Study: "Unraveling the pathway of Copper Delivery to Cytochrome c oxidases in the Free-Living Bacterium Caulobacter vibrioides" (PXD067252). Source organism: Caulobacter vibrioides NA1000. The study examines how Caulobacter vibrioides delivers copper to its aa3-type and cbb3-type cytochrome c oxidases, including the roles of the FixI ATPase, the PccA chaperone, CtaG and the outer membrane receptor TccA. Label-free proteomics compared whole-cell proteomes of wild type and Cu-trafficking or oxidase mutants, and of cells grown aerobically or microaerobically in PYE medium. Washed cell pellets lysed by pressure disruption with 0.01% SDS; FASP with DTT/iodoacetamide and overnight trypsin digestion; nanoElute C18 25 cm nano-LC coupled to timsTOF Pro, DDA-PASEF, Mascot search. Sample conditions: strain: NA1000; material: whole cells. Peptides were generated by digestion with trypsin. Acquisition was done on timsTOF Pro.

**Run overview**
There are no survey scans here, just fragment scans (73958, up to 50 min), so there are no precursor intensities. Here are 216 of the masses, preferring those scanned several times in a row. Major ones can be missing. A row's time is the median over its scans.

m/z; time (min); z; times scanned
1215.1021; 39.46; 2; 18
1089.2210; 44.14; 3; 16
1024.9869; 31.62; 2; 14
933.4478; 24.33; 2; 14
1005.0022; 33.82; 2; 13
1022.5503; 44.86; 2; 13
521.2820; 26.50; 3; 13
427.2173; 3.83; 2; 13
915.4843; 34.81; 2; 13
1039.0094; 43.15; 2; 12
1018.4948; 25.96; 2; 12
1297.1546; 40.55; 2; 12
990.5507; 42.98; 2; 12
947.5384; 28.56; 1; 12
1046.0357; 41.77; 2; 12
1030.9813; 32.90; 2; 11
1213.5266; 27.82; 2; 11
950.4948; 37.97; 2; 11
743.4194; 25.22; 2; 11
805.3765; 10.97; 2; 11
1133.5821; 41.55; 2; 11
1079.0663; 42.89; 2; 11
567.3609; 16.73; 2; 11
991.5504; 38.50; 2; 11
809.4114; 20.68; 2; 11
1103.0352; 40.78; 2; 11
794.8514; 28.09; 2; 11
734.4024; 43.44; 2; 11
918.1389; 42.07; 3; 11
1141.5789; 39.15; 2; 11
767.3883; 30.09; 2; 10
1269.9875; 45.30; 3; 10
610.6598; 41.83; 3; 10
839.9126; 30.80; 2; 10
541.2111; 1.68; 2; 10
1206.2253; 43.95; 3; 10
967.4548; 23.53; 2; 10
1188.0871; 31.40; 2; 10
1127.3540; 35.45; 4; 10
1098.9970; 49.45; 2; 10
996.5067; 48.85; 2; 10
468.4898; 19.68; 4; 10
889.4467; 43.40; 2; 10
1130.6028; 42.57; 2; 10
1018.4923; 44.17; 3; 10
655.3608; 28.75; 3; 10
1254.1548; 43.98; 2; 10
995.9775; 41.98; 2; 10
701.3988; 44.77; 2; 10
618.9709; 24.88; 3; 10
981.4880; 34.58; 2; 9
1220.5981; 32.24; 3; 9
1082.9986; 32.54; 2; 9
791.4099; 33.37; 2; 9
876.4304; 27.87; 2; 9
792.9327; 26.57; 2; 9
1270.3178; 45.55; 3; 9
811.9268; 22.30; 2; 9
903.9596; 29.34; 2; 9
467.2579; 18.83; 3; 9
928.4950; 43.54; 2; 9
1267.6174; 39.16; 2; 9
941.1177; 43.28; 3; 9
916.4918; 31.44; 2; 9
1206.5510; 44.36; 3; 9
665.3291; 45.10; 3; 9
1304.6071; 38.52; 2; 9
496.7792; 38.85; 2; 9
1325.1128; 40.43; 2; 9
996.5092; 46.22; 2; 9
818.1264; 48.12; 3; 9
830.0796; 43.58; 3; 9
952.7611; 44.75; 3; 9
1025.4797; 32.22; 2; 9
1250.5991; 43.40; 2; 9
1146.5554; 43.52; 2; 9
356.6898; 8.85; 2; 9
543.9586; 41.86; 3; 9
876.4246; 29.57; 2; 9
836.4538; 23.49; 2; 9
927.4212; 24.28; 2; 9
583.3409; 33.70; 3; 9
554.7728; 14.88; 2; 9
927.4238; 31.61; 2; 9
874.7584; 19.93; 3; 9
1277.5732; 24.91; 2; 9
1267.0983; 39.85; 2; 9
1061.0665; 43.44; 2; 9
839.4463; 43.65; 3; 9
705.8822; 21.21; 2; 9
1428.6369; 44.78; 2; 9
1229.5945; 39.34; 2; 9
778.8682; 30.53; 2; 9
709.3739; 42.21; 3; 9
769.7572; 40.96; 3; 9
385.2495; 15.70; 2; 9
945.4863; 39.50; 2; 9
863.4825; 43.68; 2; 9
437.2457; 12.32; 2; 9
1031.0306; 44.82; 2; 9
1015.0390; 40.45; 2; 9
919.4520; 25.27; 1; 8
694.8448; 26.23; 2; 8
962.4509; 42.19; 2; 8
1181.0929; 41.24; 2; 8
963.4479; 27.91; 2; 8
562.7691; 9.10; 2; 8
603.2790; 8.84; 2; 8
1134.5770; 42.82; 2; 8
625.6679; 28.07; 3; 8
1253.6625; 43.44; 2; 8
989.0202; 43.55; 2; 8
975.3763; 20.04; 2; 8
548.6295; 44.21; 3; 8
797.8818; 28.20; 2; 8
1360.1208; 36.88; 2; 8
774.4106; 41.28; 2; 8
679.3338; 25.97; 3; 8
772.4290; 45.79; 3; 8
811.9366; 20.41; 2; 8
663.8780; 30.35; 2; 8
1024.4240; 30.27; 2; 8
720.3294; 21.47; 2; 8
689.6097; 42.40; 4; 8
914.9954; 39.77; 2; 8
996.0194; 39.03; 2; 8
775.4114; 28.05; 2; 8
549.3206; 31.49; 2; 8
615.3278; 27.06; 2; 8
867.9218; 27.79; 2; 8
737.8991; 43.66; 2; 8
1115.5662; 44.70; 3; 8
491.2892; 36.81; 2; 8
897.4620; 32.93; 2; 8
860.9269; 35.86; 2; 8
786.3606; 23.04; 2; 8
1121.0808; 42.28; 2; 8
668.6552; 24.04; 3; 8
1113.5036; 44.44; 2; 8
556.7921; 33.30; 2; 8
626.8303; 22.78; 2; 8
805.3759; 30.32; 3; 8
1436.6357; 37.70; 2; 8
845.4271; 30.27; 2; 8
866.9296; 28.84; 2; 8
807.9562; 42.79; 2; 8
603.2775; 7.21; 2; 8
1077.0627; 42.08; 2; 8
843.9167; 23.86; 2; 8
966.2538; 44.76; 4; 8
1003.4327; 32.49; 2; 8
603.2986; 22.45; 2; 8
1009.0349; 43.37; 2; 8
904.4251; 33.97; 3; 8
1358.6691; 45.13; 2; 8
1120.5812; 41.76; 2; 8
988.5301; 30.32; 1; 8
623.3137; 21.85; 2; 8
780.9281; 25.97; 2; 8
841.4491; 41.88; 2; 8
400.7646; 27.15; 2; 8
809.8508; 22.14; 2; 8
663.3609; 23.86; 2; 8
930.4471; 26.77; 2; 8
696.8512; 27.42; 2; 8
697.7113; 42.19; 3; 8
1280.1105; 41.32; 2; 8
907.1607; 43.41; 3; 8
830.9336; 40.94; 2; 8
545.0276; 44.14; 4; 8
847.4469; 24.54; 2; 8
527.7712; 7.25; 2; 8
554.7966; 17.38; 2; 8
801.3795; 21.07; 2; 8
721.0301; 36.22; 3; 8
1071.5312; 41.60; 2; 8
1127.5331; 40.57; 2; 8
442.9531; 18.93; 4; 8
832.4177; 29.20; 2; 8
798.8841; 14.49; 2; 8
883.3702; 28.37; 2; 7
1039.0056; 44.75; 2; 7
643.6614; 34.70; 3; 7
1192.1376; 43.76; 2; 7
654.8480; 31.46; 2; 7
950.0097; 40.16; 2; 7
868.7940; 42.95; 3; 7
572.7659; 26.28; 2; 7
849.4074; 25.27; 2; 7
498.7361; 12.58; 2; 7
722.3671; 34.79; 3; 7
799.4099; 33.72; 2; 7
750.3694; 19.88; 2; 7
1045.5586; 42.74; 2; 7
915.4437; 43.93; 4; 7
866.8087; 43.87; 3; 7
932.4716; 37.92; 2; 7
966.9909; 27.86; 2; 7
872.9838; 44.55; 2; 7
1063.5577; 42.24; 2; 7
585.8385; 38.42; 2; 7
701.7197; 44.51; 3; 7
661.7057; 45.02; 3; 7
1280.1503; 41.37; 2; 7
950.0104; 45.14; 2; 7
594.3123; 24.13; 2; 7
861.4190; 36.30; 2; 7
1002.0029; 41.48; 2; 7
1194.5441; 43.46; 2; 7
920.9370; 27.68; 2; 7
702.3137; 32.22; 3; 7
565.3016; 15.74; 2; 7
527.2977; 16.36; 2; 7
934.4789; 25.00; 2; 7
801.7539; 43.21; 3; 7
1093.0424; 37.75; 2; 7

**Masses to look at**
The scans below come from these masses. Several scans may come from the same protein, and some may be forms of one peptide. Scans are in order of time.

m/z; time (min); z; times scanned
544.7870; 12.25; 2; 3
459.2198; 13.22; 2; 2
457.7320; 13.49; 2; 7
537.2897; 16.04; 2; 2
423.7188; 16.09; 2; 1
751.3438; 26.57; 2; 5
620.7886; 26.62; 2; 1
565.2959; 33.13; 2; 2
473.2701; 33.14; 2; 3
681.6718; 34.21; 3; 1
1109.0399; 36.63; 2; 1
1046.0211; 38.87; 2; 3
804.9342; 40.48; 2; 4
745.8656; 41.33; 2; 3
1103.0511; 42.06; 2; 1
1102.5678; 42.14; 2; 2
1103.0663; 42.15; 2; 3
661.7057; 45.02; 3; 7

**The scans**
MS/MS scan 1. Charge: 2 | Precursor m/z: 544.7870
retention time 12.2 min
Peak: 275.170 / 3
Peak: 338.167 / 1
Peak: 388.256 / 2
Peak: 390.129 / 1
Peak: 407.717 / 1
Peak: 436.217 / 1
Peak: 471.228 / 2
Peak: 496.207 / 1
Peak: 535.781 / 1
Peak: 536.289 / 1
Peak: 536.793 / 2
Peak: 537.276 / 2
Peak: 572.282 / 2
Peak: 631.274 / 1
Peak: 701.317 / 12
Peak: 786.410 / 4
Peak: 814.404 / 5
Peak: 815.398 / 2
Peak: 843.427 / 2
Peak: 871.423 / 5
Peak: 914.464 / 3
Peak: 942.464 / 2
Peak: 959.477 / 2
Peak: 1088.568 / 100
Fragment ions: 275.170 is y3 +GAK, 388.256 is y4 +I, 471.228 is b4, 572.282 is b5 +T, 701.317 is b6 +E, 814.404 is b7 +I, 871.423 is b8 +G, 436.217 is b8^2, 942.464 is b9 +A, 914.464 is y9-H2O, 786.410 is a7, 843.427 is a8, 535.781 is prec-H2O^2, 1088.568 is prec
Candidate sequences: {"RGEQTEIGAK": 0.99}
Source protein: TonB-dependent receptor (CCNA_03023, A0A0H3CAJ6)

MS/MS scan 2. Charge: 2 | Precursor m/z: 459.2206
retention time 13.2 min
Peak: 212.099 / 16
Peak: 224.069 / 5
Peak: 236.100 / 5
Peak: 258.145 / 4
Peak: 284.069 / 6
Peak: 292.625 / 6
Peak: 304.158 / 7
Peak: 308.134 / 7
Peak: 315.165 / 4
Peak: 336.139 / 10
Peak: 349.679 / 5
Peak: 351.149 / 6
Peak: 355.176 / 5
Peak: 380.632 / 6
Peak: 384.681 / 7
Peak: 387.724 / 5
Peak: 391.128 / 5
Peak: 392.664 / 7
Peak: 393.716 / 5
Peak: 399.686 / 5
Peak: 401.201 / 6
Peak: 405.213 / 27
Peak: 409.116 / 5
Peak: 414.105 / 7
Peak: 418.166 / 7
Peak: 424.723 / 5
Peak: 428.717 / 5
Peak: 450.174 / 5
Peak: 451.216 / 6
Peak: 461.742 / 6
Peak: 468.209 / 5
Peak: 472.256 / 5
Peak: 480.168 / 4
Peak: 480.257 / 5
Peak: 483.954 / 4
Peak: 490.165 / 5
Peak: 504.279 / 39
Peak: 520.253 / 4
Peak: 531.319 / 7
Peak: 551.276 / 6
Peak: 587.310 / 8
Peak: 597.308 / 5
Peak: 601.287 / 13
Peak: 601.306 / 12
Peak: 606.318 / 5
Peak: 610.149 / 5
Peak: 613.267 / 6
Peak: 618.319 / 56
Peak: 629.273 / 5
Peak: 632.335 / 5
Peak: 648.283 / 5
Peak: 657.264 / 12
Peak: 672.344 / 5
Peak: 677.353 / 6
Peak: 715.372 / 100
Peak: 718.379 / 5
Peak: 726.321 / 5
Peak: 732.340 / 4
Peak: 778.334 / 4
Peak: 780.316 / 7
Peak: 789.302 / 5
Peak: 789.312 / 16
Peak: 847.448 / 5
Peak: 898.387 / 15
Fragment ions: 304.158 is y2 +ER, 405.213 is y3 +T, 504.279 is y4 +V, 618.319 is y5 +N, 715.372 is y6 +P, 601.287 is y5-NH3, 349.679 is y6-NH3^2, 315.165 is internal NVT
Candidate sequences: {"SDPNVTER": 0.99}
Source protein: TonB-dependent receptor (CCNA_03023, A0A0H3CAJ6)

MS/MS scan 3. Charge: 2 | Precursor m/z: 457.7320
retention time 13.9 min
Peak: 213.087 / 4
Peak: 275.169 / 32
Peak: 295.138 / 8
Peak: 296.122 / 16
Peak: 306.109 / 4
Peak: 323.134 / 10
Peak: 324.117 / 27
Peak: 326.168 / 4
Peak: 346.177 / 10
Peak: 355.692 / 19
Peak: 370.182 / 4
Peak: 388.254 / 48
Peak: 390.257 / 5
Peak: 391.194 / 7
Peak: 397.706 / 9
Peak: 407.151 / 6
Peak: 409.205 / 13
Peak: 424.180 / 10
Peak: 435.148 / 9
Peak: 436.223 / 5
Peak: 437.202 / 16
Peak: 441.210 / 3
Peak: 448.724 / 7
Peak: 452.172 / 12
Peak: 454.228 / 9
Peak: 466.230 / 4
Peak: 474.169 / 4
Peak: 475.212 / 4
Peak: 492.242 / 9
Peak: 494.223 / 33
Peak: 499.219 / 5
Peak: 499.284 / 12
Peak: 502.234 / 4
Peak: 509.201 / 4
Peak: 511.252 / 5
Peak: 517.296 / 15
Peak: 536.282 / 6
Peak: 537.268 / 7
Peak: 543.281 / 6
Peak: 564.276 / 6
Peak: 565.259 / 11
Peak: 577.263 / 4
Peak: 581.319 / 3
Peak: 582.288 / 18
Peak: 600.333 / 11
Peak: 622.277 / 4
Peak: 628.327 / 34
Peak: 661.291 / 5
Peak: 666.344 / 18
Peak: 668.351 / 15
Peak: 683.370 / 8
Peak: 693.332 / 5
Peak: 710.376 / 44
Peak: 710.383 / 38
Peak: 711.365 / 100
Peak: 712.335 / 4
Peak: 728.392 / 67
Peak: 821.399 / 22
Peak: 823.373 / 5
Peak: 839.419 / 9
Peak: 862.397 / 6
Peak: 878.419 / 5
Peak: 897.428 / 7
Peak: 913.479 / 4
Fragment ions: 275.169 is y3 +GAK, 388.254 is y4 +I, 517.296 is y5 +E, 600.333 is y6 +T(-h2o), 728.392 is y7 +Q, 499.284 is y5-H2O, 710.383 is y7-H2O, 711.365 is y7-NH3, 355.692 is y7-H2O^2, 839.419 is y8-H2O, 509.201 is b5-H2O, 622.277 is b6-H2O, 448.724 is prec-H2O^2, 213.087 is internal T(-h2o)E, 326.168 is internal T(-h2o)EI, 454.228 is internal QT(-h2o)EI
Candidate sequences: {"GEQT(-h2o)EIGAK": 0.85}
Source protein: TonB-dependent receptor (CCNA_03023, A0A0H3CAJ6)

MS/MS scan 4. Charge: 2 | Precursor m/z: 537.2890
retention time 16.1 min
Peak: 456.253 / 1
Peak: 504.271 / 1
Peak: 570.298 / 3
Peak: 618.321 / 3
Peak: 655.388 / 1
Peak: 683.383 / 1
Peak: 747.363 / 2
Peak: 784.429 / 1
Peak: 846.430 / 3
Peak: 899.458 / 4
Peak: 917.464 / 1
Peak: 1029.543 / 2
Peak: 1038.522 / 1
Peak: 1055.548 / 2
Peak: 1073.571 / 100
Fragment ions: 504.271 is y4, 618.321 is y5 +N, 747.363 is y6 +E, 846.430 is y7 +V, 456.253 is b4, 570.298 is b5 +N, 683.383 is b6 +L, 784.429 is b7 +T, 899.458 is b8 +D, 655.388 is a6, 1073.571 is prec
Candidate sequences: {"ARVENLTDR": 0.99}
Source protein: TonB-dependent receptor (CCNA_03023, A0A0H3CAJ6)

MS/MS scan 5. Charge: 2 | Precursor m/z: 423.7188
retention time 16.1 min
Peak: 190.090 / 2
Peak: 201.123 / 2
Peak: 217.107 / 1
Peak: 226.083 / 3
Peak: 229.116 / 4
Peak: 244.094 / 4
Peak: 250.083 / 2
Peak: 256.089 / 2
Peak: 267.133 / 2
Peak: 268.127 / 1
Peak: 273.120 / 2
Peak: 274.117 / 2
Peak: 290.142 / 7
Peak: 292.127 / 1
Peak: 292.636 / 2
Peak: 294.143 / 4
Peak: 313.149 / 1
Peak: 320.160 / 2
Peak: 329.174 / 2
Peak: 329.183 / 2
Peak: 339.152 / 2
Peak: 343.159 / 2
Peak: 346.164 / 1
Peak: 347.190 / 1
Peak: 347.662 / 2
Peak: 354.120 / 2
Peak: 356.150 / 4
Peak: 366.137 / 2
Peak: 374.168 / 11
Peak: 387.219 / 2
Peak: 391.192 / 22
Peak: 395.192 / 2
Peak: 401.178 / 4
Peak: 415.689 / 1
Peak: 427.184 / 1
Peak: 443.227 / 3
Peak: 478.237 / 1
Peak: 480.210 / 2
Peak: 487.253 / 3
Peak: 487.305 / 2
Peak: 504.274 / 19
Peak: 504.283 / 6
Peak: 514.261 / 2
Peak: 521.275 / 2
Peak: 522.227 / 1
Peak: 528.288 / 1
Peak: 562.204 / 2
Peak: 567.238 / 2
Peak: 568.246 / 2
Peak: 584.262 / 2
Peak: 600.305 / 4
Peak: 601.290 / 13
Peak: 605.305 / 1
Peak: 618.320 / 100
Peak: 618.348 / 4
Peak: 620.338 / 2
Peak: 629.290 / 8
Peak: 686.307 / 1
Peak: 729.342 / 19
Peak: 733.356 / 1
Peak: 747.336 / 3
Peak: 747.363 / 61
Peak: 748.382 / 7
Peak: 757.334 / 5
Compared with scan 4, this peptide measures about 227.14 Da lighter. The peaks in common include scan 4's y4, y5 and y6. Shifted by that mass: that scan's b4 to 229.116 (b2 here), b5 to 343.159 (b3 here).
Fragment ions: 290.142 is y2 +DR, 391.192 is y3 +T, 504.274 is y4 +L, 618.320 is y5 +N, 747.363 is y6 +E, 229.116 is b2 +VE, 343.159 is b3 +N, 273.120 is y2-NH3, 374.168 is y3-NH3, 487.253 is y4-NH3, 600.305 is y5-H2O, 601.290 is y5-NH3, 729.342 is y6-H2O, 201.123 is a2, 329.183 is internal NLT
Candidate sequences: {"VENLTDR": 0.99}
Source protein: TonB-dependent receptor (CCNA_03023, A0A0H3CAJ6)

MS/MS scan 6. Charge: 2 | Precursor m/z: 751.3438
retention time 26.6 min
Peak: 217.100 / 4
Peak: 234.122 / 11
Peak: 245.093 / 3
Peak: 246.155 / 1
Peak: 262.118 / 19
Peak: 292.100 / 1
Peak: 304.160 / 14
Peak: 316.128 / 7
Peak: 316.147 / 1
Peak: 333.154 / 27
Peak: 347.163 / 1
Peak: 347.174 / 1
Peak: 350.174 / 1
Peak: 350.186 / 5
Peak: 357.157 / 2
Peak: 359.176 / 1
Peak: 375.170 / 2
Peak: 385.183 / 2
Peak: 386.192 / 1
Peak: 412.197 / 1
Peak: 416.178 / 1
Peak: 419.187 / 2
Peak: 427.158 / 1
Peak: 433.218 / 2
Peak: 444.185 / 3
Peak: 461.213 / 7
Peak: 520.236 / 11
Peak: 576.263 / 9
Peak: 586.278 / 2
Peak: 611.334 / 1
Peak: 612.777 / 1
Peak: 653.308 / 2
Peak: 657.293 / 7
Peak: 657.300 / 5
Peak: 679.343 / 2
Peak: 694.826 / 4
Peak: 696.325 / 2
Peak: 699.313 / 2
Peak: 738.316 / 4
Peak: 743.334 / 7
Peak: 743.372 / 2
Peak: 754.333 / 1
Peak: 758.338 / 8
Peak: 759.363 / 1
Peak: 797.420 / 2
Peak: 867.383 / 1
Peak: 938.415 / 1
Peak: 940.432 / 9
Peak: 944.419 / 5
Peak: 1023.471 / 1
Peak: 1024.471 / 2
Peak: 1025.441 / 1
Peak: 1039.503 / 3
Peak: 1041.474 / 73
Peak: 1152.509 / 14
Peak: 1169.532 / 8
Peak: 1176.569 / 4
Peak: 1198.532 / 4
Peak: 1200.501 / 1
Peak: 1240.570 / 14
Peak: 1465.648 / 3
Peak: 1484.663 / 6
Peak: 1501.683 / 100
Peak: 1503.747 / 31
Fragment ions: 304.160 is y2 +ER, 419.187 is y3 +D, 520.236 is y4 +T, 657.293 is y5 +H, 758.338 is y6 +T, 944.419 is y7 +W, 1041.474 is y8 +P, 1169.532 is y9 +Q, 1240.570 is y10 +A, 262.118 is b2 +NF, 333.154 is b3 +A, 461.213 is b4 +Q, 1198.532 is b10, 1023.471 is y8-H2O, 1152.509 is y9-NH3, 576.263 is y9-H2O^2, 245.093 is b2-NH3, 316.128 is b3-NH3, 444.185 is b4-NH3, 234.122 is a2, 433.218 is a4, 1501.683 is prec, 385.183 is internal PWT, 412.197 is internal QPW, 738.316 is internal PWTHTD
Candidate sequences: {"NFAQPWTHTDER": 0.99}
Source protein: TonB-dependent receptor (CCNA_03023, A0A0H3CAJ6)

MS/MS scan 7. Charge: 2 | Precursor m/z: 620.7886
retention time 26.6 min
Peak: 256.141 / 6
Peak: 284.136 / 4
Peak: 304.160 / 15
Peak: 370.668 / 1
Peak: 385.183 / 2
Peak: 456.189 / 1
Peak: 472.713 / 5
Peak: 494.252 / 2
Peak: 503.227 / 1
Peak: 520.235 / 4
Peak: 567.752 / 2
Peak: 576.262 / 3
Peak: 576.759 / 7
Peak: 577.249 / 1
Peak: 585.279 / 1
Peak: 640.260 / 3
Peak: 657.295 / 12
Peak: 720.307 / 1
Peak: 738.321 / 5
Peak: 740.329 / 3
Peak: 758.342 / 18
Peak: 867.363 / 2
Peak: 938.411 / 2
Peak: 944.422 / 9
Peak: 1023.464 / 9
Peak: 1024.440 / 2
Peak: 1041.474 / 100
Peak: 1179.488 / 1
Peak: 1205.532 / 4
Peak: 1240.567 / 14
Against scan 6, this peptide measures about 261.11 Da lighter. The peaks in common include that scan's y2, y4, y5, y6, y7 and y8.
Fragment ions: 304.160 is y2 +ER, 520.235 is y4 +TD, 657.295 is y5 +H, 758.342 is y6 +T, 944.422 is y7 +W, 472.713 is y7^2, 1041.474 is y8 +P, 740.329 is y6-H2O, 370.668 is y6-H2O^2, 1023.464 is y8-H2O, 1024.440 is y8-NH3, 576.262 is y9-H2O^2, 576.759 is y9-NH3^2, 1240.567 is prec, 738.321 is internal PWTHTD
Candidate sequences: {"AQPWTHTDER": 0.99}
Source protein: TonB-dependent receptor (CCNA_03023, A0A0H3CAJ6)

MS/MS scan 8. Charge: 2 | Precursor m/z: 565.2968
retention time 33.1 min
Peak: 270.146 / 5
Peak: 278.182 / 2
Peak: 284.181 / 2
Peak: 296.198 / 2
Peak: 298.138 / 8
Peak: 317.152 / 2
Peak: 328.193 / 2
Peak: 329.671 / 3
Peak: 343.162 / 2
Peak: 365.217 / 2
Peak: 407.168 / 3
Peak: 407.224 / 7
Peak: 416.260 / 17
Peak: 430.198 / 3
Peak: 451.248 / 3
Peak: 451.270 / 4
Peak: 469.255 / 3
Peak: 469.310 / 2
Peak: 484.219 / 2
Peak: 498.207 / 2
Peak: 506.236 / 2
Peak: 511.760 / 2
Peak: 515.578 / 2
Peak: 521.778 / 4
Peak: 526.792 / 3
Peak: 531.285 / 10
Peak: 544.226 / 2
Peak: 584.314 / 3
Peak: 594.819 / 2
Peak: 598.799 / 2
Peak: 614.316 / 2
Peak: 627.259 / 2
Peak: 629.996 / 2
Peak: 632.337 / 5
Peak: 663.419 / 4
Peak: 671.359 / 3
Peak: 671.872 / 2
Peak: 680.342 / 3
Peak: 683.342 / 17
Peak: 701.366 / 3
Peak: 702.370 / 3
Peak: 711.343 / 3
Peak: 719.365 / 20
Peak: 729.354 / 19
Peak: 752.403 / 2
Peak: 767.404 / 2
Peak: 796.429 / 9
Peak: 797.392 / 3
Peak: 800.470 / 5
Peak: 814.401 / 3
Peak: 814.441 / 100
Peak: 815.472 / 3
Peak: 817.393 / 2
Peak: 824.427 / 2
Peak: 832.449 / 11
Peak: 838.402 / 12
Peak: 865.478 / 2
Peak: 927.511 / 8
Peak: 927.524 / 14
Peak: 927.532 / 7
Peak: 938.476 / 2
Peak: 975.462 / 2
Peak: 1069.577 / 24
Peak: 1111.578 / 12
Fragment ions: none made
Candidate sequences: unassigned

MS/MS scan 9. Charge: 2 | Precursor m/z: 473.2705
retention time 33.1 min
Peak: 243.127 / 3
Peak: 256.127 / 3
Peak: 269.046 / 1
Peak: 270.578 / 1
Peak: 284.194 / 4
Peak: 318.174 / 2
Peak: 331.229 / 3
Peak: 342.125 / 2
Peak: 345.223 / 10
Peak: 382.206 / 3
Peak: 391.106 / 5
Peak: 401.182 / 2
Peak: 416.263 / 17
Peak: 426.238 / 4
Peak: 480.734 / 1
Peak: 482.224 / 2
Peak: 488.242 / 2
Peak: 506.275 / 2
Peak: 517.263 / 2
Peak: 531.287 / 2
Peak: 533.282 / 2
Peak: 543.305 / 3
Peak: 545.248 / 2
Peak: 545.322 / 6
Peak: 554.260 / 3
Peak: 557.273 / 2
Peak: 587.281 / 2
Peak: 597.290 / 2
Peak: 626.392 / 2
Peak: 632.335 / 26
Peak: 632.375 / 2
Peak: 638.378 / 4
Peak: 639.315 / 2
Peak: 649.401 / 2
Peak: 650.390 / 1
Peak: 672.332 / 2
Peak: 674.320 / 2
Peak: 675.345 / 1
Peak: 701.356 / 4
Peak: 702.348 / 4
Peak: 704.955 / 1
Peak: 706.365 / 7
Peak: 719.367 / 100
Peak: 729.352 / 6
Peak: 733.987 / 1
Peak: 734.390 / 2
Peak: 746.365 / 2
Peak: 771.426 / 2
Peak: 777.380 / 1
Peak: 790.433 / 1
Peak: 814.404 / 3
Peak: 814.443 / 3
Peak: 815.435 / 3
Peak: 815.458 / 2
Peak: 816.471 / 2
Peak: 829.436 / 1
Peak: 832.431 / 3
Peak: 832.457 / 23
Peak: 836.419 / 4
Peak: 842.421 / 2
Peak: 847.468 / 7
Fragment ions: 345.223 is y3 +GLR, 416.263 is y4 +A, 531.287 is y5 +D, 632.335 is y6 +T, 719.367 is y7 +S, 832.457 is y8 +L, 771.426 is b8, 701.356 is y7-H2O, 702.348 is y7-NH3, 814.443 is y8-H2O, 815.435 is y8-NH3
Candidate sequences: {"ILSTDAGLR": 0.99}
Source protein: TonB-dependent receptor (CCNA_03023, A0A0H3CAJ6)

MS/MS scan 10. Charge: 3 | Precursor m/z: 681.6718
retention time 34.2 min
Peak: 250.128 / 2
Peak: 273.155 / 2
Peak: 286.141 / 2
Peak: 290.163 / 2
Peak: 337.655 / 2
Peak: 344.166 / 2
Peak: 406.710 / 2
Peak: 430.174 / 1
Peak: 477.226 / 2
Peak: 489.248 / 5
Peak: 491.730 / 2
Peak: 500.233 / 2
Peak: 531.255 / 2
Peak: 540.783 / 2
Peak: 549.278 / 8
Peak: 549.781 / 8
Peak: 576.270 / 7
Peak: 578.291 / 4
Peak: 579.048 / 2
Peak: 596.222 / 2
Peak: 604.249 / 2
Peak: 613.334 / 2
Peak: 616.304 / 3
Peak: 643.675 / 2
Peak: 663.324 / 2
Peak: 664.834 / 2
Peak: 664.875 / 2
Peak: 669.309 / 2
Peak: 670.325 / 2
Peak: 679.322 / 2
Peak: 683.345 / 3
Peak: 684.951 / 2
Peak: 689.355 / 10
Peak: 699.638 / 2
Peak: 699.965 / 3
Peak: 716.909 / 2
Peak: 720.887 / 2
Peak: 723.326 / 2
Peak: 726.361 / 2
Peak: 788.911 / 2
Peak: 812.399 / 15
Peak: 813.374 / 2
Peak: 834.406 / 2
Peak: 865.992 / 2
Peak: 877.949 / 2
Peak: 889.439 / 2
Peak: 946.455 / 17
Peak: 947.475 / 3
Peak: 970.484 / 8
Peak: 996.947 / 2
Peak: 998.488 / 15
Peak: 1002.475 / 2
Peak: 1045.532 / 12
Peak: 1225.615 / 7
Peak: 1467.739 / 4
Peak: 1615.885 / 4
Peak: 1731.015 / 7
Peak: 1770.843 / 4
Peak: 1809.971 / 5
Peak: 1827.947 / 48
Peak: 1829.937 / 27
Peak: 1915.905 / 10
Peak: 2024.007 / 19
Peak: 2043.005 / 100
Fragment ions: 489.248 is y4, 576.270 is y5 +S, 689.355 is y6 +L, 889.439 is y8 +AE, 946.455 is y9 +G, 1045.532 is y10 +V, 616.304 is y11^2 +W, 1770.843 is y16, 273.155 is b3 +KGS, 812.399 is b8, 406.710 is b8^2, 998.488 is b9 +W, 549.278 is b10^2 +V, 1225.615 is b12 +GA, 1467.739 is b14 +EL, 669.309 is b13-NH3^2, 970.484 is a9, 2043.005 is prec, 286.141 is internal SPT, 549.781 is b10^2 13C
Candidate sequences: {"KGSPTFGHWVGAELSAENR": 0.99}
Source protein: dTDP-4-dehydrorhamnose 3,5-epimerase (CCNA_03748, A0A0H3CD10)

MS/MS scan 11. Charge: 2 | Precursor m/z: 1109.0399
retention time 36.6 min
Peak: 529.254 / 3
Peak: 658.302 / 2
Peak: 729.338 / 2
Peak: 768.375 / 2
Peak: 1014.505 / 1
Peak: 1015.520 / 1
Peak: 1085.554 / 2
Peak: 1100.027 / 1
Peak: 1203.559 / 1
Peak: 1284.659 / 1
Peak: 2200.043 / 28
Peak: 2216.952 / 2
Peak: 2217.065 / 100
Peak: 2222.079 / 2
Fragment ions: 768.375 is y6, 1014.505 is y8 +FV, 1085.554 is y9 +A, 1284.659 is y11 +QA, 529.254 is b5, 658.302 is b6 +E, 729.338 is b7 +A, 1203.559 is b12, 1100.027 is prec-H2O^2, 2217.065 is prec
Candidate sequences: {"QSALEEAGFQAAFVQDNHVR": 0.90}
Source protein: dTDP-4-dehydrorhamnose 3,5-epimerase (CCNA_03748, A0A0H3CD10)

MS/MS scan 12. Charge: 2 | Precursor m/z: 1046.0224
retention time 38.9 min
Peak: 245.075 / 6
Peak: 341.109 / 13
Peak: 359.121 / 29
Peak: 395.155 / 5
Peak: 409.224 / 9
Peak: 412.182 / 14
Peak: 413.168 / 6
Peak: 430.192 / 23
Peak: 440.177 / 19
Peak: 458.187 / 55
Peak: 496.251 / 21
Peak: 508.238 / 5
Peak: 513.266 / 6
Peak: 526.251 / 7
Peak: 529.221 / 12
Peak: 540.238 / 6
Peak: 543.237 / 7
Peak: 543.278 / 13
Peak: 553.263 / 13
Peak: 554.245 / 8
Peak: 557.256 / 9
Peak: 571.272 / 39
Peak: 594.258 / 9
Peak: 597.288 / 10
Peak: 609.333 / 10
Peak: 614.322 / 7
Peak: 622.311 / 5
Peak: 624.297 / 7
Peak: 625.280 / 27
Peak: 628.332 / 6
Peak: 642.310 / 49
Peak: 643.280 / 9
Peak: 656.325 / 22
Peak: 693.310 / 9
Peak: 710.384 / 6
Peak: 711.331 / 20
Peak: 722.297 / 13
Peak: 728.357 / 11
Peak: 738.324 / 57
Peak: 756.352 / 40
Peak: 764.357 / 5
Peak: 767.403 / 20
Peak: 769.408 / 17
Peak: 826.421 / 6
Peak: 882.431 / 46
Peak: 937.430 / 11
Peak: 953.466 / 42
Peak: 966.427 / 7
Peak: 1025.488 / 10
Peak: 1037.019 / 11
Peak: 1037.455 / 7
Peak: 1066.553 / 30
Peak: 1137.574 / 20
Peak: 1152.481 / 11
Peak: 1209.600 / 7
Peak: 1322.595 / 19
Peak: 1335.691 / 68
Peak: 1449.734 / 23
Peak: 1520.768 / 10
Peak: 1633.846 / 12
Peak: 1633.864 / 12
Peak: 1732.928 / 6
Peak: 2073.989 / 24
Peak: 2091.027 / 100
Fragment ions: 409.224 is y3 +AYR, 496.251 is y4 +S, 609.333 is y5 +L, 710.384 is y6 +T, 767.403 is y7 +G, 882.431 is y8 +D, 953.466 is y9 +A, 1066.553 is y10 +L, 1335.691 is y13 +PTA, 1449.734 is y14 +N, 1520.768 is y15 +A, 1633.846 is y16 +L, 1732.928 is y17 +V, 245.075 is b2 +ED, 359.121 is b3 +N, 458.187 is b4 +V, 571.272 is b5 +L, 642.310 is b6 +A, 756.352 is b7 +N, 1025.488 is b10 +PTA, 1209.600 is b12 +LA, 341.109 is b3-H2O, 440.177 is b4-H2O, 553.263 is b5-H2O, 554.245 is b5-NH3, 624.297 is b6-H2O, 625.280 is b6-NH3, 937.430 is b9-NH3, 430.192 is a4, 543.278 is a5, 728.357 is a7, 1037.019 is prec-H2O^2, 2091.027 is prec
Candidate sequences: {"EDNVLANPTALADGTLSAYR": 0.99}
Source protein: TonB-dependent receptor (CCNA_03023, A0A0H3CAJ6) (or a close relative)
Probably co-isolated: AQIEDVIGLDASDAVEC(cam)SAK [z=2] - 557.256 is b5, 594.258 is y5, 656.325 is b6, 764.357 is y7, 769.408 is b7, 1037.455 is y10, 1152.481 is y11, 1322.595 is y13

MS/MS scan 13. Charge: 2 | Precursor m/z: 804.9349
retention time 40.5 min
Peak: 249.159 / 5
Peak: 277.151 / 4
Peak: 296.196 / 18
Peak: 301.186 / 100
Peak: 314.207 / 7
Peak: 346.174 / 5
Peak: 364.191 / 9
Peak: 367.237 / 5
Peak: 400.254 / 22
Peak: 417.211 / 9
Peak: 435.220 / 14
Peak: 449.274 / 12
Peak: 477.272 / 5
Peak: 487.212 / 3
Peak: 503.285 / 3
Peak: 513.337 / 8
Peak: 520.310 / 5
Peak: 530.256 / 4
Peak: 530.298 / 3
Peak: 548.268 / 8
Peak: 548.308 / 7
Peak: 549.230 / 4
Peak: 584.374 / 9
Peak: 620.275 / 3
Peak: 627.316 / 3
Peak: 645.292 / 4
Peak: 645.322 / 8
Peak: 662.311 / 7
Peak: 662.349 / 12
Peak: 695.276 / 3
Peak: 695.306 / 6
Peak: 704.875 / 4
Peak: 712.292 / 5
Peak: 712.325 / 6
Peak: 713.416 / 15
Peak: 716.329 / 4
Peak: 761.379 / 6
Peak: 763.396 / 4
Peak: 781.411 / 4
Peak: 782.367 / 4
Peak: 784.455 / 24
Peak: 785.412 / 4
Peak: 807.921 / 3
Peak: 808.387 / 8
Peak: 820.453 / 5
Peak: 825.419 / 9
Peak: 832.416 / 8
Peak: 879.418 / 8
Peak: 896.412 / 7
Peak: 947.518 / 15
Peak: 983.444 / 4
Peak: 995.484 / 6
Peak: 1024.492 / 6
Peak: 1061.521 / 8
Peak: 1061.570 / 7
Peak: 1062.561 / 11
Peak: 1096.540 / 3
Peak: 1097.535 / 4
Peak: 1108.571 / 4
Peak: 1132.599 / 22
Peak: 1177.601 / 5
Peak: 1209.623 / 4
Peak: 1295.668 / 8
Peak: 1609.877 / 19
Fragment ions: 301.186 is y3 +PGK, 400.254 is y4 +V, 513.337 is y5 +L, 584.374 is y6 +A, 713.416 is y7 +E, 784.455 is y8 +A, 947.518 is y9 +Y, 1061.570 is y10 +N, 1132.599 is y11 +A, 1295.668 is y12 +Y, 704.875 is y13^2 +L, 314.207 is b3 +ISL, 477.272 is b4 +Y, 548.308 is b5 +A, 662.349 is b6 +N, 825.419 is b7 +Y, 1096.540 is b10 +AEA, 1209.623 is b11 +L, 296.196 is b3-H2O, 530.298 is b5-H2O, 645.322 is b6-NH3, 808.387 is b7-NH3, 879.418 is b8-NH3, 449.274 is a4, 520.310 is a5, 367.237 is internal LVPG, 435.220 is internal SLYA, 1097.535 is b10 13C
Candidate sequences: {"ISLYANYAEALVPGK": 0.99}
Source protein: TonB-dependent receptor (CCNA_03023, A0A0H3CAJ6)

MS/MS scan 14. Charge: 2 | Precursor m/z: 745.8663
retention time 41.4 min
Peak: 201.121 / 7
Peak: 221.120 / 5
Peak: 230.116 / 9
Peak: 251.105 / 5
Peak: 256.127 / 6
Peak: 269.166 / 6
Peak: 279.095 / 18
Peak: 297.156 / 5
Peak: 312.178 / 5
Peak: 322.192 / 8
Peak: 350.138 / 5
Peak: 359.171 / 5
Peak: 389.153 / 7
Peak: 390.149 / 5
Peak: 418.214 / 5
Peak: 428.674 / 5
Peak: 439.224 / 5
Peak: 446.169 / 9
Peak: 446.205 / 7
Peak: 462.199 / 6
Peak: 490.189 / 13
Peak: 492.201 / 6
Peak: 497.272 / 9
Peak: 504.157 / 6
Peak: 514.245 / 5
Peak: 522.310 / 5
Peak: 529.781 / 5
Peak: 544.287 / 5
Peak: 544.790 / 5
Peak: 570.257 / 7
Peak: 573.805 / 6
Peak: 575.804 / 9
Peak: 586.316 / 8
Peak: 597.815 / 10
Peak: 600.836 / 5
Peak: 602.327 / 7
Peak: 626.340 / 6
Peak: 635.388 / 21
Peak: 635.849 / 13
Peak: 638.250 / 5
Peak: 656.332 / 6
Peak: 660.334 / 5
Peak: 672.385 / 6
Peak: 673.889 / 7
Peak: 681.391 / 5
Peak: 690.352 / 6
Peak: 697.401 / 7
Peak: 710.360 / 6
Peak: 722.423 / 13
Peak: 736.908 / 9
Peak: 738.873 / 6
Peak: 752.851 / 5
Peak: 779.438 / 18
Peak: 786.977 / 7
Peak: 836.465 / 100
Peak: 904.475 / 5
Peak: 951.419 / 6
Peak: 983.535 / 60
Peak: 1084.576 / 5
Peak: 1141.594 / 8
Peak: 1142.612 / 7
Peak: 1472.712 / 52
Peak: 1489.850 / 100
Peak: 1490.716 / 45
Fragment ions: 322.192 is y2 +FR, 522.310 is y4 +SL, 635.388 is y5 +I, 722.423 is y6 +S, 779.438 is y7 +G, 836.465 is y8 +G, 983.535 is y9 +F, 1084.576 is y10 +T, 1141.594 is y11 +G, 279.095 is b2 +YD, 350.138 is b3 +A, 597.815 is y12-H2O^2, 389.153 is b4-H2O, 490.189 is b5-H2O, 951.419 is b10-H2O, 251.105 is a2, 230.116 is internal AGT
Candidate sequences: {"YDAGTFGGSISLFR": 0.99}
Source protein: TonB-dependent receptor (CCNA_03023, A0A0H3CAJ6)

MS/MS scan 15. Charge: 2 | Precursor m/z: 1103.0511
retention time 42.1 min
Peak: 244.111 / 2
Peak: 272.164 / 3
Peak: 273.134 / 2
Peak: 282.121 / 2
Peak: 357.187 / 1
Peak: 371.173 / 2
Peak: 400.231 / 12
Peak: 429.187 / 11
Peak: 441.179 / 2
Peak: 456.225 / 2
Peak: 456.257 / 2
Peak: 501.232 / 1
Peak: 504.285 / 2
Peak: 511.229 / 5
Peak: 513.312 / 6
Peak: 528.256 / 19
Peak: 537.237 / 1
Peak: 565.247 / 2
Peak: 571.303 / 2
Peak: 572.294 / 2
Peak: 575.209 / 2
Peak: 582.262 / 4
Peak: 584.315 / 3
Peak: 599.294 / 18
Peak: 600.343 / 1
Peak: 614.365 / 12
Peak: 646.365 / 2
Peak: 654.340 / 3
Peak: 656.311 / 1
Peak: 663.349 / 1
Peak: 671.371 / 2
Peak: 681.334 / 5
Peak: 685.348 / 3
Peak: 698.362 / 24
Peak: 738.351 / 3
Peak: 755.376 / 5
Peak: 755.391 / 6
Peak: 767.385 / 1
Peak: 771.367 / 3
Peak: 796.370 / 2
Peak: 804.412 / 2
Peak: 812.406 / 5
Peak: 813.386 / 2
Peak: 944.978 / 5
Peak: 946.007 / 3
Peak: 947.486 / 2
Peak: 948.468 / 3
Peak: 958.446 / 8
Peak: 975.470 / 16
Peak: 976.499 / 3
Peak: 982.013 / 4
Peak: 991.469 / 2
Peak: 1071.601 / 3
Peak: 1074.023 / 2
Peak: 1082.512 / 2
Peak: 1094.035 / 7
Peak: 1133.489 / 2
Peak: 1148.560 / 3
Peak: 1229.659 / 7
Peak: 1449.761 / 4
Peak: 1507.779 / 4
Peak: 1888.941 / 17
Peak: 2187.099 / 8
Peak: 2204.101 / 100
Fragment ions: 400.231 is y4, 513.312 is y5 +L, 614.365 is y6 +T, 1229.659 is y12, 1449.761 is y14 +GY, 429.187 is b3 +NQW, 528.256 is b4 +V, 599.294 is b5 +A, 698.362 is b6 +V, 755.391 is b7 +G, 812.406 is b8 +G, 975.470 is b9 +Y, 511.229 is b4-NH3, 582.262 is b5-NH3, 681.334 is b6-NH3, 738.351 is b7-NH3, 958.446 is b9-NH3, 571.303 is a5, 1094.035 is prec-NH3^2
Candidate sequences: {"NQWVAVGGYPGANYLTLGAPR picked at isotope +1": 0.45, "NQWVAVGGYPGAN(deam)YLTLGAPR": 0.35}
Source protein: TonB-dependent receptor (CCNA_03023, A0A0H3CAJ6), if the peptide is right

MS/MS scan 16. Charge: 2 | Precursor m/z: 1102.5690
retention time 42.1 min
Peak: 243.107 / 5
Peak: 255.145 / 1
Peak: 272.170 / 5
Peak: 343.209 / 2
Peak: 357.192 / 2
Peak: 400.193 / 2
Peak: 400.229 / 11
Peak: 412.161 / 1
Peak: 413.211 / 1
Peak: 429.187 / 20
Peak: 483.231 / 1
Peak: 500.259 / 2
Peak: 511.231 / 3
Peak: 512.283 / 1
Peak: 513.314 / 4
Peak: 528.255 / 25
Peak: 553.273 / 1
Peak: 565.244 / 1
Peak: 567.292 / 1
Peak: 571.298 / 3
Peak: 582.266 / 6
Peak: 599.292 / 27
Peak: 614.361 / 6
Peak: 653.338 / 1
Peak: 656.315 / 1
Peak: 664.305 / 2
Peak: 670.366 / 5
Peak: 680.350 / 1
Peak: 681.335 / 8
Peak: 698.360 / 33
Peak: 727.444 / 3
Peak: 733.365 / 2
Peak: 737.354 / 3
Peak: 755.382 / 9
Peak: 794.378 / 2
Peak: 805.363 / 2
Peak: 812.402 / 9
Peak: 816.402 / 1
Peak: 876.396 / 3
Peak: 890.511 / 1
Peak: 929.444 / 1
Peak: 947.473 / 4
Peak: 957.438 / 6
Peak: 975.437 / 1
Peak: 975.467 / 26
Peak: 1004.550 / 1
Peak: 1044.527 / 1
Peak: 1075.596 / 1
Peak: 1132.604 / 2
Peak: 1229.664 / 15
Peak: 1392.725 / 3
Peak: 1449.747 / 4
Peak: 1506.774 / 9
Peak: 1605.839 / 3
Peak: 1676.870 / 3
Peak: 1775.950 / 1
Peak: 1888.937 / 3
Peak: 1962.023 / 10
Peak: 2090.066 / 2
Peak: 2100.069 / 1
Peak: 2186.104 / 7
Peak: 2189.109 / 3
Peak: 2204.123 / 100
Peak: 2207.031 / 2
Fragment ions: 272.170 is y2 +PR, 343.209 is y3 +A, 400.229 is y4 +G, 513.314 is y5 +L, 614.361 is y6 +T, 727.444 is y7 +L, 890.511 is y8 +Y, 1004.550 is y9 +N, 1075.596 is y10 +A, 1132.604 is y11 +G, 1229.664 is y12 +P, 1392.725 is y13 +Y, 1449.747 is y14 +G, 1506.774 is y15 +G, 1605.839 is y16 +V, 1676.870 is y17 +A, 1775.950 is y18 +V, 1962.023 is y19 +W, 2090.066 is y20 +Q, 243.107 is b2 +NQ, 429.187 is b3 +W, 528.255 is b4 +V, 599.292 is b5 +A, 698.360 is b6 +V, 755.382 is b7 +G, 812.402 is b8 +G, 975.467 is b9 +Y, 255.145 is y2-NH3, 412.161 is b3-NH3, 511.231 is b4-NH3, 582.266 is b5-NH3, 680.350 is b6-H2O, 681.335 is b6-NH3, 500.259 is a4, 571.298 is a5, 670.366 is a6, 947.473 is a9, 2204.123 is prec, 357.192 is internal WVA
Candidate sequences: {"NQWVAVGGYPGANYLTLGAPR": 0.99}
Source protein: TonB-dependent receptor (CCNA_03023, A0A0H3CAJ6)

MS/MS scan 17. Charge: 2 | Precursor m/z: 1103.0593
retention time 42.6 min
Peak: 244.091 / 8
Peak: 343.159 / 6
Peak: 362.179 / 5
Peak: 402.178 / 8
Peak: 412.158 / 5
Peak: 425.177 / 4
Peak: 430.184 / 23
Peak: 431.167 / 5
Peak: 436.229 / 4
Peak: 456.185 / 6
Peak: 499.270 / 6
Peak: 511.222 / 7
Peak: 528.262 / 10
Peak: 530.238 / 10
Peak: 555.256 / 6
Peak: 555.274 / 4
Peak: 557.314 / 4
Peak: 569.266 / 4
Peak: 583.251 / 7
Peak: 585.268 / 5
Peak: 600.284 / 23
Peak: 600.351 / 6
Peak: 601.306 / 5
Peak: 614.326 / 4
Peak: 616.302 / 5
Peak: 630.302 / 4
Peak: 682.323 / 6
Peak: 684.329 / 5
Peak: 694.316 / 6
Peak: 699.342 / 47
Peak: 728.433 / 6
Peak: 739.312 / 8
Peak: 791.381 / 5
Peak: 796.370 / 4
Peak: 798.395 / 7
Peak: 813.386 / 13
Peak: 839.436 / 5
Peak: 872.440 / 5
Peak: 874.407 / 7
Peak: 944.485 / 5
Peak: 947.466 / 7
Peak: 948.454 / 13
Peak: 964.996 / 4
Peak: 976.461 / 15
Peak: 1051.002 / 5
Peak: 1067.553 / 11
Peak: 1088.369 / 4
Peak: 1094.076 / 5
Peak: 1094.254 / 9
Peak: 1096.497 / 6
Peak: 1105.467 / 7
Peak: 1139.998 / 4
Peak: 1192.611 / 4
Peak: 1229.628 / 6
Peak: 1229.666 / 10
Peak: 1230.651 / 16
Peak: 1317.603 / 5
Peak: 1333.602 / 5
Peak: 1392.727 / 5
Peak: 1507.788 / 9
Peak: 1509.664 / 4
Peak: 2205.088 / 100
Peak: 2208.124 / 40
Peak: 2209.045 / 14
Fragment ions: 1229.666 is y12, 1392.727 is y13 +Y, 244.091 is b2 +NQ(deam), 600.284 is b5 +WVA, 699.342 is b6 +V, 813.386 is b8 +GG, 976.461 is b9 +Y, 412.158 is b3-H2O, 511.222 is b4-H2O, 583.251 is b5-NH3, 682.323 is b6-NH3, 796.370 is b8-NH3, 402.178 is a3, 948.454 is a9
Candidate sequences: {"NQ(deam)WVAVGGYPGANYLTLGAPR": 0.35, "N(deam)QWVAVGGYPGANYLTLGAPR": 0.15}
Source protein: TonB-dependent receptor (CCNA_03023, A0A0H3CAJ6), if the peptide is right

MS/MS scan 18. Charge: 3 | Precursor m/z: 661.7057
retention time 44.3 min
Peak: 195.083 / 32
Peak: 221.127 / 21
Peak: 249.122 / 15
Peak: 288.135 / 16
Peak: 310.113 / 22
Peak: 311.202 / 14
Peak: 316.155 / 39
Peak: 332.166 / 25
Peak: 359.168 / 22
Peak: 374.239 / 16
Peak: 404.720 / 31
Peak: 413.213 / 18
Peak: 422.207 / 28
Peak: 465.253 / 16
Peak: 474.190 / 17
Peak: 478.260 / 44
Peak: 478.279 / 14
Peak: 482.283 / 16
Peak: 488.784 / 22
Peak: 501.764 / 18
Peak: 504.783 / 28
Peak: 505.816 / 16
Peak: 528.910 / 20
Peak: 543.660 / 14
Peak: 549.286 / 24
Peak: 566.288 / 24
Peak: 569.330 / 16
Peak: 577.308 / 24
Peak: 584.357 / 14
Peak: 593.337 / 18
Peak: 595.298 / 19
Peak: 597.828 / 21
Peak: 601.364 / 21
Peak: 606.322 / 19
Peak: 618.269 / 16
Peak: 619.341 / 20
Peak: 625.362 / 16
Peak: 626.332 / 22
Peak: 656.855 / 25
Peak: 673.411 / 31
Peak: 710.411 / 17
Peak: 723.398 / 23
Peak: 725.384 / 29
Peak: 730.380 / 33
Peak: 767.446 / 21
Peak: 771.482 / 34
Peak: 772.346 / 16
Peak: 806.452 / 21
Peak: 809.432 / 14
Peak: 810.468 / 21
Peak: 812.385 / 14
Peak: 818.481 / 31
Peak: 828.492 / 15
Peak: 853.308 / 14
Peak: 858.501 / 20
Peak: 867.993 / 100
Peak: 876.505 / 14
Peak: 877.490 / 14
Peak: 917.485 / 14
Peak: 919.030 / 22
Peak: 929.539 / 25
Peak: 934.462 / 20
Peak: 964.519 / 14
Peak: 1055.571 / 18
Fragment ions: 374.239 is y3 +NLK, 601.364 is y5 +QV, 858.501 is y8 +SVA, 929.539 is y9 +A, 867.993 is y18^2, 249.122 is b2 +FT, 221.127 is a2, 413.213 is internal AQVN
Candidate sequences: {"FTTGAVGHALVASVAQVNLK": 0.90}
Source protein: TonB-dependent receptor (CCNA_03023, A0A0H3CAJ6)

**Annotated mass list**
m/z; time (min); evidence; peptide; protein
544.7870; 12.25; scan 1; RGEQTEIGAK; TonB-dependent receptor (A0A0H3CAJ6)
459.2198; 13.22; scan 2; SDPNVTER; TonB-dependent receptor (A0A0H3CAJ6)
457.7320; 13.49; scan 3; GEQT(-h2o)EIGAK; TonB-dependent receptor (A0A0H3CAJ6)
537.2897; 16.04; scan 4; ARVENLTDR; TonB-dependent receptor (A0A0H3CAJ6)
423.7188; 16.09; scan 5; VENLTDR; TonB-dependent receptor (A0A0H3CAJ6)
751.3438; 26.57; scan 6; NFAQPWTHTDER; TonB-dependent receptor (A0A0H3CAJ6)
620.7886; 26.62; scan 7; AQPWTHTDER; TonB-dependent receptor (A0A0H3CAJ6)
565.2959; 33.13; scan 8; not assigned; -
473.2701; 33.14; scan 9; ILSTDAGLR; TonB-dependent receptor (A0A0H3CAJ6)
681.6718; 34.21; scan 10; KGSPTFGHWVGAELSAENR; dTDP-4-dehydrorhamnose 3,5-epimerase (A0A0H3CD10)
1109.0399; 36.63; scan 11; QSALEEAGFQAAFVQDNHVR; dTDP-4-dehydrorhamnose 3,5-epimerase (A0A0H3CD10)
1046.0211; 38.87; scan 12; EDNVLANPTALADGTLSAYR; TonB-dependent receptor (A0A0H3CAJ6) (or a close relative)
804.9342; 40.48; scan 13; ISLYANYAEALVPGK; TonB-dependent receptor (A0A0H3CAJ6)
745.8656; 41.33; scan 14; YDAGTFGGSISLFR; TonB-dependent receptor (A0A0H3CAJ6)
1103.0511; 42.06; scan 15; NQWVAVGGYPGANYLTLGAPR picked at isotope +1 (only a guess); TonB-dependent receptor (A0A0H3CAJ6), if the peptide is right
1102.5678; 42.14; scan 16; NQWVAVGGYPGANYLTLGAPR; TonB-dependent receptor (A0A0H3CAJ6)
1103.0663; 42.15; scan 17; NQ(deam)WVAVGGYPGANYLTLGAPR (only a guess); TonB-dependent receptor (A0A0H3CAJ6), if the peptide is right
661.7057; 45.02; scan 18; FTTGAVGHALVASVAQVNLK; TonB-dependent receptor (A0A0H3CAJ6)

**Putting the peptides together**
- Scans 1, 2, 3, 4, 5, 6, 7, 9, 12, 13, 14, 16 and 18: 13 peptides of TonB-dependent receptor (CCNA_03023, A0A0H3CAJ6). These scans cover residues 283-294, 323-342, 351-359, 362-381, 418-425, 490-504, 526-549 and 682-711 of its 721 residues. 1 of the peptides could also come from a close relative. Scans 15 and 17 may belong here too.
- Scans 10 and 11: 2 peptides of dTDP-4-dehydrorhamnose 3,5-epimerase (CCNA_03748, A0A0H3CD10). These scans cover residues 32-51 and 90-108 of its 185 residues.